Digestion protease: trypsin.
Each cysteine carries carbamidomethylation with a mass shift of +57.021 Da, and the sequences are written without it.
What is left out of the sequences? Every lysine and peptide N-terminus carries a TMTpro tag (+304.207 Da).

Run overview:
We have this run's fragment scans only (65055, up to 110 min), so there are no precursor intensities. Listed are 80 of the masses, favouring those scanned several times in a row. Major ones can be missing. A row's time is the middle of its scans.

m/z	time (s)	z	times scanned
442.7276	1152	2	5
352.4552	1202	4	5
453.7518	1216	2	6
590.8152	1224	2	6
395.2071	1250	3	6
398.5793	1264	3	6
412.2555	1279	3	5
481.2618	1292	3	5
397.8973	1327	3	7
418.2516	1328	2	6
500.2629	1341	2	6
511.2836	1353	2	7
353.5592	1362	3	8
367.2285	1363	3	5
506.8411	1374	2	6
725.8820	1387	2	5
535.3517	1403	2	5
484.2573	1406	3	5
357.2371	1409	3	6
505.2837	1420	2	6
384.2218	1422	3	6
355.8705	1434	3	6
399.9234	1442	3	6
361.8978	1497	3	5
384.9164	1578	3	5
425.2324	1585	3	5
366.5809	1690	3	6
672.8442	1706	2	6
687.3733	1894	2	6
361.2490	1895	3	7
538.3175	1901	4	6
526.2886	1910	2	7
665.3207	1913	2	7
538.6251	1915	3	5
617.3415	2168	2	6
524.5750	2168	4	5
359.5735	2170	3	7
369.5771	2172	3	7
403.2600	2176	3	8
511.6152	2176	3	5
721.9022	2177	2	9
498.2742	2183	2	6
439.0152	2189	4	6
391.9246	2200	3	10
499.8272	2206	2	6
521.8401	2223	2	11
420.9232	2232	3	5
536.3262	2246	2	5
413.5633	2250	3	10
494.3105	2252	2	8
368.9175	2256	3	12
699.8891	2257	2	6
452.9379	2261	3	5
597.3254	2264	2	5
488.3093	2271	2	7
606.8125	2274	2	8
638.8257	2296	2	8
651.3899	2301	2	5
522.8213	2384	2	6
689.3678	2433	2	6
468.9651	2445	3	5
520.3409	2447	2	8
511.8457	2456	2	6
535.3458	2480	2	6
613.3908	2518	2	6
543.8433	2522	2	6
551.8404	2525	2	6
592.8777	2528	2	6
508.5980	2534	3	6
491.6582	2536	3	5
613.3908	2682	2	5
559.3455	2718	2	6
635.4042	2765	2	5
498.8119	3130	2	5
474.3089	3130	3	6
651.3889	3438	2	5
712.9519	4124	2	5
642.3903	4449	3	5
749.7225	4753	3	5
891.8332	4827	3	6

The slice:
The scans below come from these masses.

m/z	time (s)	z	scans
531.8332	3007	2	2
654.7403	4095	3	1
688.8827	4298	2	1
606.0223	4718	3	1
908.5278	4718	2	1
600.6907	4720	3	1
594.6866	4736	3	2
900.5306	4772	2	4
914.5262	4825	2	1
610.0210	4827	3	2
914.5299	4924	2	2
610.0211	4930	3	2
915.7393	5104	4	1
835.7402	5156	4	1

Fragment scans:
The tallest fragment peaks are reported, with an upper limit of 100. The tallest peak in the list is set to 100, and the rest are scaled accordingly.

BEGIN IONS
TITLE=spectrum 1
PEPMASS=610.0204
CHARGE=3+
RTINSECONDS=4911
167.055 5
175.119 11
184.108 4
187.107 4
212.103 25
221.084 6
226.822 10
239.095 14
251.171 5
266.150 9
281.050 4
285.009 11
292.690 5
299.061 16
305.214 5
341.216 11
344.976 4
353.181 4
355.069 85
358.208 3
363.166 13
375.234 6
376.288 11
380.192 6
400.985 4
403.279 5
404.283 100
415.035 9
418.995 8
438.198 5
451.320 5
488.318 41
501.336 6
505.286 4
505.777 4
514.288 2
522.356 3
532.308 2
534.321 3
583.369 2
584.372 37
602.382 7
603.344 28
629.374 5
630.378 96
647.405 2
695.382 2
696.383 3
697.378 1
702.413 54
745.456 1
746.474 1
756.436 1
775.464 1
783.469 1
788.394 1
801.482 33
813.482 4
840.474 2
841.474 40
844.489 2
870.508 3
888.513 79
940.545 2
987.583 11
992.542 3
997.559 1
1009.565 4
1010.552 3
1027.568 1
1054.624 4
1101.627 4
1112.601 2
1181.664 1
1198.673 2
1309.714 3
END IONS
Suggested sequence: VPT(fo)PNVSVVDLTVR 90%
Annotation: 175.119 = y(1), 375.234 = y(3), 488.318 = y(4), 603.344 = y(5), 702.413 = y(6), 801.482 = y(7), 888.513 = y(8), 987.583 = y(9), 1101.627 = y(10), 1198.673 = y(11), 404.283 = b(1), 501.336 = b(2), 630.378 = b(3), 841.474 = b(5), 940.545 = b(6), 1027.568 = b(7), 358.208 = y(3)-NH3, 783.469 = y(7)-H2O, 870.508 = y(8)-H2O, 1309.714 = y(12)-H2O, 1009.565 = b(7)-H2O, 1010.552 = b(7)-NH3, 376.288 = a(1), 602.382 = a(3), 813.482 = a(5), 184.108 = internal PN-CO, 187.107 = internal VS, 212.103 = internal PN, 438.198 = internal PT(fo)PN, 305.214 = tag ion

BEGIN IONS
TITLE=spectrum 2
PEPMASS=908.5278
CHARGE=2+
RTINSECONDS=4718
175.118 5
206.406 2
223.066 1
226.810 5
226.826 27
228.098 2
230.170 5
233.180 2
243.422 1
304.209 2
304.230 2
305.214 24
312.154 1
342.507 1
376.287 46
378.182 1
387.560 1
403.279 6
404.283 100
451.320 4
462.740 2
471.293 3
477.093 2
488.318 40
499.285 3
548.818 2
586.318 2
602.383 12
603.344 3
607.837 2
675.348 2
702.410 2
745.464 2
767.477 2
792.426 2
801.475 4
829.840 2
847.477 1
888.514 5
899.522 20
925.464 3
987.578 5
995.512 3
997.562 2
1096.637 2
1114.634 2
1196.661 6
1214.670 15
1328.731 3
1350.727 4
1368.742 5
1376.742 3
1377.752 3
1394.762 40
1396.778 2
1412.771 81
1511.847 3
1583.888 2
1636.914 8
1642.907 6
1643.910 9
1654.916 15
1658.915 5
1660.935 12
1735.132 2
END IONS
Compared with scan 1, this peptide measures about 12.00 Da lighter. The peaks in common include that scan's b(1), y(1), y(4), y(5), y(6), y(7), y(8) and y(9).
Suggested sequence: VPTP(ox)NVSVVDLTVR 75%
Annotation: 175.118 = y(1), 488.318 = y(4), 603.344 = y(5), 702.410 = y(6), 801.475 = y(7), 888.514 = y(8), 987.578 = y(9), 1214.670 = y(11), 607.837 = y(11)++, 1412.771 = y(13), 404.283 = b(1), 602.383 = b(3), 1114.634 = b(8), 1328.731 = b(10), 471.293 = y(4)-NH3, 586.318 = y(5)-NH3, 1394.762 = y(13)-H2O, 997.562 = b(7)-H2O, 1096.637 = b(8)-H2O, 376.287 = a(1), 899.522 = parent-H2O++, 228.098 = internal P(ox)N, 312.154 = internal PTP(ox), 305.214 = tag ion

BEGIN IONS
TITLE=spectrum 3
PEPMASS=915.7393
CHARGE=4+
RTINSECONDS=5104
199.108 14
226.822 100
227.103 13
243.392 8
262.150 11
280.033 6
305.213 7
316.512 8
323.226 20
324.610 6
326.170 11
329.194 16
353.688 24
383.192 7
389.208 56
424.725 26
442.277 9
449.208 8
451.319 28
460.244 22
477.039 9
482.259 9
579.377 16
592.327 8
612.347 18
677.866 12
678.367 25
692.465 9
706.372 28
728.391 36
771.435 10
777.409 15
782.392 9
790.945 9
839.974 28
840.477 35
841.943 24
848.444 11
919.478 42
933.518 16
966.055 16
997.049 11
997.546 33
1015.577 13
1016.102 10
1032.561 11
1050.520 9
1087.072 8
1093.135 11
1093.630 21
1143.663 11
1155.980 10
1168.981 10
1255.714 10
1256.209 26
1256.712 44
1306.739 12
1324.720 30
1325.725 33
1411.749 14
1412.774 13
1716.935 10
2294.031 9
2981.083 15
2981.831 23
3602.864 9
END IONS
Suggested sequence: no peptide assigned

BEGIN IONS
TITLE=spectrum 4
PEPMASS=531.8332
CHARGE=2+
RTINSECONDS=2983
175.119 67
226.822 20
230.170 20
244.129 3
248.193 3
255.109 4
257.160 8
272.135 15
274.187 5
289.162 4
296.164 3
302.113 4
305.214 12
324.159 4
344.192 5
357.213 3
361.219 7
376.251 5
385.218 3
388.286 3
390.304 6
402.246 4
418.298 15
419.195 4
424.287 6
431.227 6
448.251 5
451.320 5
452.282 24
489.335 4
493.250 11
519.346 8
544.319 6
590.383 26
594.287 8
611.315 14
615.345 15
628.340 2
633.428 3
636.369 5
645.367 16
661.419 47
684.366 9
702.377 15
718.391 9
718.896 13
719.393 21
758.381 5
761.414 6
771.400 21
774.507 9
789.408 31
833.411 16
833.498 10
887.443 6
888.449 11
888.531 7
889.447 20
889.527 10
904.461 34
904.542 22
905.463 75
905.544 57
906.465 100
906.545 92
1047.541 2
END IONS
Suggested sequence: LTAAINR 98%
Annotation: 175.119 = y(1), 289.162 = y(2), 402.246 = y(3), 544.319 = y(5), 645.367 = y(6), 418.298 = b(1), 519.346 = b(2), 590.383 = b(3), 661.419 = b(4), 774.507 = b(5), 272.135 = y(2)-NH3, 385.218 = y(3)-NH3, 628.340 = y(6)-NH3, 390.304 = a(1), 633.428 = a(4), 244.129 = internal TAA, 357.213 = internal TAAI, 305.214 = tag ion

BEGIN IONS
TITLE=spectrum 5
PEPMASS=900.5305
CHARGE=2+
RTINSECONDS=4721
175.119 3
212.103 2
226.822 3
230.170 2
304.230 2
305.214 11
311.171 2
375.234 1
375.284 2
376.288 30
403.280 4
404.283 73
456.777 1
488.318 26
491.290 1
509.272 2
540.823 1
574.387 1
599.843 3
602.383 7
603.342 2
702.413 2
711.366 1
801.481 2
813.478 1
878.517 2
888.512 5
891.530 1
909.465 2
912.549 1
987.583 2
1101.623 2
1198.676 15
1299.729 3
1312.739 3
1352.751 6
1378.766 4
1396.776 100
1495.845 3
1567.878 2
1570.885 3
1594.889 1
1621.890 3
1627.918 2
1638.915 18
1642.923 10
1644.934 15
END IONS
Against scan 1, this peptide measures about 27.99 Da lighter. Shared peaks include that scan's y(4), y(5), y(6), y(7), y(8), y(9), y(10) and y(11). Shifted by that mass: that scan's b(3) to 602.383, b(5) to 813.478, b(6) to 912.549.
Suggested sequence: VPTPNVSVVDLTVR 99%
Annotation: 175.119 = y(1), 375.234 = y(3), 488.318 = y(4), 603.342 = y(5), 702.413 = y(6), 801.481 = y(7), 888.512 = y(8), 987.583 = y(9), 1101.623 = y(10), 1198.676 = y(11), 599.843 = y(11)++, 1299.729 = y(12), 1396.776 = y(13), 404.283 = b(1), 602.383 = b(3), 813.478 = b(5), 912.549 = b(6), 1312.739 = b(10), 1378.766 = y(13)-H2O, 376.288 = a(1), 574.387 = a(3), 891.530 = parent-H2O++, 212.103 = internal PN, 311.171 = internal PNV, 509.272 = internal PTPNV, 305.214 = tag ion

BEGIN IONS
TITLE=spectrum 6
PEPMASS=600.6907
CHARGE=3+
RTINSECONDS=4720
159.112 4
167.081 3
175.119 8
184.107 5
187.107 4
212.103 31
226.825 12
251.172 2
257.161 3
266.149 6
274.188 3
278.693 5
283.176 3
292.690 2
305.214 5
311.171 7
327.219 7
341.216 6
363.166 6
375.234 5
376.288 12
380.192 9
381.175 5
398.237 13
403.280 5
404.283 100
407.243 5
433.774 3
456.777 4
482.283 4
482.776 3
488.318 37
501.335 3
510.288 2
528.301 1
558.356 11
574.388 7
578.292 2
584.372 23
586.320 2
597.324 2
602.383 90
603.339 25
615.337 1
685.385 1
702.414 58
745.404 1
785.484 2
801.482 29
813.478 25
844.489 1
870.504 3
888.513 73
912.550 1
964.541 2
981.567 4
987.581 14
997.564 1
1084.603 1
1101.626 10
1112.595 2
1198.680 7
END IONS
Same neutral mass as scan 5, in a different charge state and at about the same time. The peaks in common include that scan's y(4), y(5), y(6), y(7), y(8), y(9), y(10) and y(11).
Suggested sequence: VPTPNVSVVDLTVR 99%
Annotation: 175.119 = y(1), 274.188 = y(2), 375.234 = y(3), 488.318 = y(4), 603.339 = y(5), 702.414 = y(6), 801.482 = y(7), 888.513 = y(8), 987.581 = y(9), 1101.626 = y(10), 1198.680 = y(11), 404.283 = b(1), 501.335 = b(2), 602.383 = b(3), 813.478 = b(5), 912.550 = b(6), 257.161 = y(2)-NH3, 586.320 = y(5)-NH3, 685.385 = y(6)-NH3, 870.504 = y(8)-H2O, 1084.603 = y(10)-NH3, 584.372 = b(3)-H2O, 981.567 = b(7)-H2O, 376.288 = a(1), 574.388 = a(3), 785.484 = a(5), 159.112 = internal VS-CO, 184.107 = internal PN-CO, 187.107 = internal VS, 212.103 = internal PN, 311.171 = internal PNV, 305.214 = tag ion

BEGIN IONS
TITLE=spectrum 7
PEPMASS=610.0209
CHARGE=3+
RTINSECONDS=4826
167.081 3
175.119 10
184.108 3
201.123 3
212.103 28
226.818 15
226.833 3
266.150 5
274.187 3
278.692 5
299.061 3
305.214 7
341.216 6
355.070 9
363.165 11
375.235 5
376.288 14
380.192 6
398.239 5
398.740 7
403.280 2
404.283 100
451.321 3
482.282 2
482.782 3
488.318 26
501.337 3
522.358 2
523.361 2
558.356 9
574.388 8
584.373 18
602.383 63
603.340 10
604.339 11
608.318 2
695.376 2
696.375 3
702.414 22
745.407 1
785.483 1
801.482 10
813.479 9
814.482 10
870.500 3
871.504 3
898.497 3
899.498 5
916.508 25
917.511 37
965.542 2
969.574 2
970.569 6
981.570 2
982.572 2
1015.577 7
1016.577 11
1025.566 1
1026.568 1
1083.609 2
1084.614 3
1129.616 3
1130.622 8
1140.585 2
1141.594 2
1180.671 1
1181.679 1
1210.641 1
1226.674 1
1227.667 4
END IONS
The same precursor as scan 1. A modification may sit on another residue here, which would move the fragments between the two sites. Shared peaks include scan 1's b(1), b(2), y(1), y(3), y(4), y(5), y(6) and y(7).
Suggested sequence: VPTPNVS(fo)VVDLTVR 90%
Annotation: 175.119 = y(1), 274.187 = y(2), 375.235 = y(3), 488.318 = y(4), 603.340 = y(5), 702.414 = y(6), 801.482 = y(7), 916.508 = y(8), 1015.577 = y(9), 1129.616 = y(10), 1226.674 = y(11), 404.283 = b(1), 501.337 = b(2), 602.383 = b(3), 813.479 = b(5), 898.497 = y(8)-H2O, 584.373 = b(3)-H2O, 376.288 = a(1), 574.388 = a(3), 785.483 = a(5), 184.108 = internal PN-CO, 201.123 = internal TV, 212.103 = internal PN, 305.214 = tag ion

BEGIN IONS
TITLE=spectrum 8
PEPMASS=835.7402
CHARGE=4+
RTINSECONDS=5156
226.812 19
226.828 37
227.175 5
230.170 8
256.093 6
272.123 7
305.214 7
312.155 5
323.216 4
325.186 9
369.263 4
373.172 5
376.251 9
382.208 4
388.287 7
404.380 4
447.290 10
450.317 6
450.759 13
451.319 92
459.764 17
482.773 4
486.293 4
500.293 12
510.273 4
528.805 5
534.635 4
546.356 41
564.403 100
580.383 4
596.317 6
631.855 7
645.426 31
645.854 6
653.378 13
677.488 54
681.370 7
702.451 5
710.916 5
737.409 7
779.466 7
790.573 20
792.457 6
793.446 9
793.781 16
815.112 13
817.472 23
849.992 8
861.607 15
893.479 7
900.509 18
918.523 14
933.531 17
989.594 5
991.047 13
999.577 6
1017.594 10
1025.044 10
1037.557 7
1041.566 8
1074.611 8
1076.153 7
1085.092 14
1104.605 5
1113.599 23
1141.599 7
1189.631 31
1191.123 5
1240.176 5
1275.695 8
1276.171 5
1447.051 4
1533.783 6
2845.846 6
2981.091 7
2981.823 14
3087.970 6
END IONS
Suggested sequence: AAVVGDTVGDPFKDTSGPGVAILIK 99%
Annotation: 451.319 = y(1), 564.403 = y(2), 677.488 = y(3), 790.573 = y(4), 861.607 = y(5), 1076.153 = y(15)++, 376.251 = b(1), 447.290 = b(2), 546.356 = b(3), 645.426 = b(4), 702.451 = b(5), 817.472 = b(6), 918.523 = b(7), 1017.594 = b(8), 1074.611 = b(9), 1189.631 = b(10), 933.531 = b(13)++, 991.047 = b(14)++, 1041.566 = b(15)++, 1085.092 = b(16)++, 1113.599 = b(17)++, 1240.176 = b(20)++, 1275.695 = b(21)++, 900.509 = b(7)-H2O, 999.577 = b(8)-H2O, 1104.605 = b(17)-H2O++, 989.594 = a(8), 227.175 = internal IL, 272.123 = internal VGD, 325.186 = internal PGVA, 373.172 = internal VGDT, 792.457 = internal DPFK, 305.214 = tag ion

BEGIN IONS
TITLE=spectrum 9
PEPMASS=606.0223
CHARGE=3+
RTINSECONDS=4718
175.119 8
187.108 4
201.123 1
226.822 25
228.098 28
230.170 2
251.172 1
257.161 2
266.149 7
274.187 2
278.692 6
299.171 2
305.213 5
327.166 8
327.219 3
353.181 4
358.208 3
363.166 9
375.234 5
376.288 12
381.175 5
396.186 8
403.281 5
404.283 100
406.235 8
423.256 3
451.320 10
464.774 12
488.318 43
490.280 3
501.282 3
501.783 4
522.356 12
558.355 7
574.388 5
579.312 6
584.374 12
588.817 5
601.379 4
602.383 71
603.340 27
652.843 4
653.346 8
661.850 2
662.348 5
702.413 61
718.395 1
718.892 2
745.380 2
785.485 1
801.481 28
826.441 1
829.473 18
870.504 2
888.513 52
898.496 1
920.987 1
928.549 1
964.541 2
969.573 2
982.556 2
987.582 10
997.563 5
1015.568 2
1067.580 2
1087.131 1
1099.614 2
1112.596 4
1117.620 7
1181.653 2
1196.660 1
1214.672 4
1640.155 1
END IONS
Against scan 6, this peptide measures about 15.99 Da heavier. Recurring here: scan 6's y(2), y(3), y(4), y(5), y(6), y(7), y(8) and y(9). Moved by the same mass: scan 6's b(5) to 829.473, b(6) to 928.549, y(11) to 1214.672.
Suggested sequence: VPTP(ox)NVSVVDLTVR 55%
Annotation: 175.119 = y(1), 274.187 = y(2), 375.234 = y(3), 488.318 = y(4), 603.340 = y(5), 702.413 = y(6), 801.481 = y(7), 888.513 = y(8), 987.582 = y(9), 1214.672 = y(11), 404.283 = b(1), 602.383 = b(3), 829.473 = b(5), 928.549 = b(6), 1015.568 = b(7), 257.161 = y(2)-NH3, 358.208 = y(3)-NH3, 870.504 = y(8)-H2O, 969.573 = y(9)-H2O, 1196.660 = y(11)-H2O, 584.374 = b(3)-H2O, 997.563 = b(7)-H2O, 376.288 = a(1), 574.388 = a(3), 187.108 = internal VS, 201.123 = internal TV, 228.098 = internal P(ox)N, 327.166 = internal P(ox)NV, 305.213 = tag ion

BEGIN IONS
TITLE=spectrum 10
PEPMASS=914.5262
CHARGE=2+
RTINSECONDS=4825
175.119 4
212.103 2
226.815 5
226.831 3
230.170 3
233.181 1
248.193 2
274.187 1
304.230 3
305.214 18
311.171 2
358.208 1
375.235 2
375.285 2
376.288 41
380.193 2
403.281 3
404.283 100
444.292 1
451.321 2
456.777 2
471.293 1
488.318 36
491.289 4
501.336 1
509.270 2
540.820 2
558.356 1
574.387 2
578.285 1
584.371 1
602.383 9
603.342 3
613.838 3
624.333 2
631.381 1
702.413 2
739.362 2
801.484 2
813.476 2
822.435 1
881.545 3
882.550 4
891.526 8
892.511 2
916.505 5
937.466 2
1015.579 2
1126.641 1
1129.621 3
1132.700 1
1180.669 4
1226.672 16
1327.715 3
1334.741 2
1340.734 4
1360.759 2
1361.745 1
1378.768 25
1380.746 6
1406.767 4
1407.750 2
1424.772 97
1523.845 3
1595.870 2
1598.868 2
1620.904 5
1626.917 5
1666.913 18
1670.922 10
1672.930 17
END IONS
The same neutral mass as scan 1, in a different charge state. A modification may sit on another residue here, which would move the fragments between the two sites. The peaks in common include that scan's b(1), b(2), y(1), y(3), y(4), y(5), y(6) and y(7).
Suggested sequence: VPTPNVS(fo)VVDLTVR 90%
Annotation: 175.119 = y(1), 274.187 = y(2), 375.235 = y(3), 488.318 = y(4), 603.342 = y(5), 702.413 = y(6), 801.484 = y(7), 916.505 = y(8), 1015.579 = y(9), 1129.621 = y(10), 1226.672 = y(11), 613.838 = y(11)++, 1327.715 = y(12), 1424.772 = y(13), 404.283 = b(1), 501.336 = b(2), 602.383 = b(3), 813.476 = b(5), 1126.641 = b(8), 1340.734 = b(10), 358.208 = y(3)-NH3, 471.293 = y(4)-NH3, 1406.767 = y(13)-H2O, 1407.750 = y(13)-NH3, 584.371 = b(3)-H2O, 376.288 = a(1), 574.387 = a(3), 212.103 = internal PN, 311.171 = internal PNV, 509.270 = internal PTPNV, 624.333 = internal PNVS(fo)VV, 305.214 = tag ion

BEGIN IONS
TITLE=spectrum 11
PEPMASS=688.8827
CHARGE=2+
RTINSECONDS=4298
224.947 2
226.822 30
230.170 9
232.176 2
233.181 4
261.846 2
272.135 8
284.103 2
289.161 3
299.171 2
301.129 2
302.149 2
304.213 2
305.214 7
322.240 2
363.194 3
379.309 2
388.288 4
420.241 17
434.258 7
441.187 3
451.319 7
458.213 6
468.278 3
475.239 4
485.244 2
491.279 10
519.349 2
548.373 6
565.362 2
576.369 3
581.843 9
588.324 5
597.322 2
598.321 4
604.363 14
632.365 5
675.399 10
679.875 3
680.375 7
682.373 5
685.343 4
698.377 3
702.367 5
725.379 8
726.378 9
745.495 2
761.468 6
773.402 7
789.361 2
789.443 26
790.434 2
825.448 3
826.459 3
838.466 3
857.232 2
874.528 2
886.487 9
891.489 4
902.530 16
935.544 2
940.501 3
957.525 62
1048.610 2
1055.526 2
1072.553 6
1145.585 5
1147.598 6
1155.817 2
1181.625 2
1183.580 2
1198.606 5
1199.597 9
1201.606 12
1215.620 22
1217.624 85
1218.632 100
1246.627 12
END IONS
Suggested sequence: DAIANLWNR 99%
Annotation: 289.161 = y(2), 475.239 = y(3), 588.324 = y(4), 702.367 = y(5), 773.402 = y(6), 886.487 = y(7), 957.525 = y(8), 420.241 = b(1), 491.279 = b(2), 604.363 = b(3), 675.399 = b(4), 789.443 = b(5), 902.530 = b(6), 272.135 = y(2)-NH3, 458.213 = y(3)-NH3, 685.343 = y(5)-NH3, 940.501 = y(8)-NH3, 576.369 = a(3), 874.528 = a(6), 679.875 = parent-H2O++, 680.375 = parent-NH3++, 299.171 = internal IAN, 305.214 = tag ion

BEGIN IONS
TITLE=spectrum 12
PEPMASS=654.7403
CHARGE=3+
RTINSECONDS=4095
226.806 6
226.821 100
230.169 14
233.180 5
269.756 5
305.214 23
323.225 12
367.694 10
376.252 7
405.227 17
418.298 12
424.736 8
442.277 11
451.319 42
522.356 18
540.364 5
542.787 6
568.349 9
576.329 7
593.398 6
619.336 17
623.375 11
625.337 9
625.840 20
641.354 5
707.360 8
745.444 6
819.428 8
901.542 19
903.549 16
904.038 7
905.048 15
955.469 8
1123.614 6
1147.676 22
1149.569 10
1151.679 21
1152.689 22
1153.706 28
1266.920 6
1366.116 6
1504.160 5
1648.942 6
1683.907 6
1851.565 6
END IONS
Suggested sequence: no reliable match

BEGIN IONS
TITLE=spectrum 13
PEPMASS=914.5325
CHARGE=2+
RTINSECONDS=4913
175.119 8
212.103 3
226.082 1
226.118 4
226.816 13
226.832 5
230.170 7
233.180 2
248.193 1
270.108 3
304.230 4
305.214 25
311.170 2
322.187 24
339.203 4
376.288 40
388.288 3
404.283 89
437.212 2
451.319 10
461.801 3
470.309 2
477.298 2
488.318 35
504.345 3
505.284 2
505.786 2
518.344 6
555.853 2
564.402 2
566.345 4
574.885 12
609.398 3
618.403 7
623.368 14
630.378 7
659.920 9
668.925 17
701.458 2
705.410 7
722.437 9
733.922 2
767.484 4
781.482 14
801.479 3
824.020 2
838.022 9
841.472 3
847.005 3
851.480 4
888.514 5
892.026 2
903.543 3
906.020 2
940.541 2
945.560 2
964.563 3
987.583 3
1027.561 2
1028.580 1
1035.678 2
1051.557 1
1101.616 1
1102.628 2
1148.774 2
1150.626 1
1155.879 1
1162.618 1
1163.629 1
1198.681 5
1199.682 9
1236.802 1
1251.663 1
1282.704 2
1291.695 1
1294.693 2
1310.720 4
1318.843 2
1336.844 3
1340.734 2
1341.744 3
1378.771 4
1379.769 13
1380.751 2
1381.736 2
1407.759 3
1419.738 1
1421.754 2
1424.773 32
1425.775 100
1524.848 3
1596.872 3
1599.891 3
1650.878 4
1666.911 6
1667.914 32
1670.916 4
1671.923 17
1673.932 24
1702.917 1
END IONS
The same neutral mass as scan 7, in a different charge state. A modification may sit on another residue here, which would move the fragments between the two sites. The peaks in common include scan 7's b(1), y(1), y(4) and y(7).
Suggested sequence: VPT(fo)PNVSVVDLTVR 85%
Annotation: 175.119 = y(1), 488.318 = y(4), 801.479 = y(7), 888.514 = y(8), 987.583 = y(9), 1101.616 = y(10), 1198.681 = y(11), 1424.773 = y(13), 404.283 = b(1), 630.378 = b(3), 841.472 = b(5), 940.541 = b(6), 1340.734 = b(10), 470.309 = y(4)-H2O, 376.288 = a(1), 906.020 = parent-NH3++, 311.170 = internal PNV, 305.214 = tag ion, 1102.628 = y(10) iso1, 1341.744 = b(10) iso1

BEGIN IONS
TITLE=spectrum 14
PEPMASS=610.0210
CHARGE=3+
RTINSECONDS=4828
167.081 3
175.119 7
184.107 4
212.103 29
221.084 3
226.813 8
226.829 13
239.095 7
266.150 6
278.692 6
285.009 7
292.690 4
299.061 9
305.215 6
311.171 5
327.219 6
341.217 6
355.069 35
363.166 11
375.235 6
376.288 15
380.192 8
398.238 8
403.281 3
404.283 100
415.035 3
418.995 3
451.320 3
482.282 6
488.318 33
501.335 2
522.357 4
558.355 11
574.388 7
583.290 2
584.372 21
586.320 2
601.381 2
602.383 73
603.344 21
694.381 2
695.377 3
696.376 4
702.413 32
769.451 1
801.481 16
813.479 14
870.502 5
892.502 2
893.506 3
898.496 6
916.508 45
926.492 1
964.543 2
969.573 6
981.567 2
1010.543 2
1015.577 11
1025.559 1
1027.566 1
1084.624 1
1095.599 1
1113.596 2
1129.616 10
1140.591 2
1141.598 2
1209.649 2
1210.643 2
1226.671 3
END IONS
The same precursor as scan 7 and at about the same time. Recurring here: scan 7's y(4), y(5), y(6), y(7), y(8), y(9), y(10) and y(11).
Suggested sequence: VPTPNVS(fo)VVDLTVR 90%
Annotation: 175.119 = y(1), 375.235 = y(3), 488.318 = y(4), 603.344 = y(5), 702.413 = y(6), 801.481 = y(7), 916.508 = y(8), 1015.577 = y(9), 1129.616 = y(10), 1226.671 = y(11), 404.283 = b(1), 501.335 = b(2), 602.383 = b(3), 813.479 = b(5), 1027.566 = b(7), 586.320 = y(5)-NH3, 898.496 = y(8)-H2O, 1209.649 = y(11)-NH3, 584.372 = b(3)-H2O, 1010.543 = b(7)-NH3, 376.288 = a(1), 574.388 = a(3), 184.107 = internal PN-CO, 212.103 = internal PN, 311.171 = internal PNV, 305.215 = tag ion, 1210.643 = y(11)-NH3 iso1

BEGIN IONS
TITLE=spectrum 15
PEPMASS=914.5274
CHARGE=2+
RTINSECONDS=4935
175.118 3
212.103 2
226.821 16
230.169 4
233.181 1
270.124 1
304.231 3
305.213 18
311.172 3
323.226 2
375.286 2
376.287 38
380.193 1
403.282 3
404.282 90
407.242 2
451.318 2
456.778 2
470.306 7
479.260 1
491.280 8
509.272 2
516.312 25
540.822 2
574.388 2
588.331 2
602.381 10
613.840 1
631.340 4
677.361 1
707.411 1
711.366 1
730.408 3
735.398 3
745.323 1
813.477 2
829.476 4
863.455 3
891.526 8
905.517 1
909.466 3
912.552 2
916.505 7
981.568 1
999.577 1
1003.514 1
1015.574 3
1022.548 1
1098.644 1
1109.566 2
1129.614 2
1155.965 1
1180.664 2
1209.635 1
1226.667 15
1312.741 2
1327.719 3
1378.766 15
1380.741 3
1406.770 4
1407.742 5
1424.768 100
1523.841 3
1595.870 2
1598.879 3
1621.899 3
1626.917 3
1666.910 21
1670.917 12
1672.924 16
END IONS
Same neutral mass as scan 7, in a different charge state, but 2 min later. A modification may sit on another residue here, which would move the fragments between the two sites. Recurring here: scan 7's b(1), b(3), b(5), y(1), y(8), y(9), y(10) and y(11).
Suggested sequence: VPTPNVSVVDLT(fo)VR 85%
Annotation: 175.118 = y(1), 516.312 = y(4), 631.340 = y(5), 730.408 = y(6), 829.476 = y(7), 916.505 = y(8), 1015.574 = y(9), 1129.614 = y(10), 1226.667 = y(11), 613.840 = y(11)++, 1327.719 = y(12), 1424.768 = y(13), 404.282 = b(1), 602.381 = b(3), 813.477 = b(5), 912.552 = b(6), 999.577 = b(7), 1098.644 = b(8), 1312.741 = b(10), 1209.635 = y(11)-NH3, 1406.770 = y(13)-H2O, 1407.742 = y(13)-NH3, 981.568 = b(7)-H2O, 376.287 = a(1), 574.388 = a(3), 905.517 = parent-H2O++, 212.103 = internal PN, 311.172 = internal PNV, 509.272 = internal PTPNV, 305.213 = tag ion

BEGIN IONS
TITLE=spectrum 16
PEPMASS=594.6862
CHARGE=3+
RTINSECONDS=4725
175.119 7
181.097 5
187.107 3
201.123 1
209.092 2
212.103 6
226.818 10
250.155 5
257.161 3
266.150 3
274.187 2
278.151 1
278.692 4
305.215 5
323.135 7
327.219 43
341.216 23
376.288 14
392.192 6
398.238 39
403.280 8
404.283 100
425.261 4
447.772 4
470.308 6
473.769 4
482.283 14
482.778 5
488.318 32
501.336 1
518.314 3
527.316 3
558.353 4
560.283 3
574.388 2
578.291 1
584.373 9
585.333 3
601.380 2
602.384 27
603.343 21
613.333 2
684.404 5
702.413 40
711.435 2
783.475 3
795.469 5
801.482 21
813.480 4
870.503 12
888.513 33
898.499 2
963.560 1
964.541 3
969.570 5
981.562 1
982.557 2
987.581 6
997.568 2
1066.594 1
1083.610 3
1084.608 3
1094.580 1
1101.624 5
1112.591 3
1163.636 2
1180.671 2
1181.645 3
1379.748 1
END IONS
Suggested sequence: VPT(-h2o)PNVSVVDLTVR 30%
Annotation: 175.119 = y(1), 274.187 = y(2), 488.318 = y(4), 603.343 = y(5), 702.413 = y(6), 801.482 = y(7), 888.513 = y(8), 987.581 = y(9), 1101.624 = y(10), 404.283 = b(1), 501.336 = b(2), 584.373 = b(3), 795.469 = b(5), 981.562 = b(7), 257.161 = y(2)-NH3, 470.308 = y(4)-H2O, 585.333 = y(5)-H2O, 684.404 = y(6)-H2O, 783.475 = y(7)-H2O, 870.503 = y(8)-H2O, 969.570 = y(9)-H2O, 1083.610 = y(10)-H2O, 1084.608 = y(10)-NH3, 1180.671 = y(11)-H2O, 1181.645 = y(11)-NH3, 963.560 = b(7)-H2O, 964.541 = b(7)-NH3, 376.288 = a(1), 181.097 = internal PT(-h2o), 187.107 = internal VS, 201.123 = internal TV, 212.103 = internal PN, 278.151 = internal PT(-h2o)P, 392.192 = internal PT(-h2o)PN, 578.291 = internal PT(-h2o)PNVS, 305.215 = tag ion

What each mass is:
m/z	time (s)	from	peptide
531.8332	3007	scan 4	LTAAINR
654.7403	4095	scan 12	unknown
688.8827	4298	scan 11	DAIANLWNR
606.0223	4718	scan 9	VPTP(ox)NVSVVDLTVR (uncertain)
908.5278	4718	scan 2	VPTP(ox)NVSVVDLTVR (uncertain)
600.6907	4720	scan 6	VPTPNVSVVDLTVR
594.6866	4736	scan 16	VPT(-h2o)PNVSVVDLTVR (only a guess)
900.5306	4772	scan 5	VPTPNVSVVDLTVR
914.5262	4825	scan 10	VPTPNVS(fo)VVDLTVR
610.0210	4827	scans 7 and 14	VPTPNVS(fo)VVDLTVR
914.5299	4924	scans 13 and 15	VPTPNVSVVDLT(fo)VR
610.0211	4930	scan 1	VPT(fo)PNVSVVDLTVR
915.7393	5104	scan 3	unknown
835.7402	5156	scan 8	AAVVGDTVGDPFKDTSGPGVAILIK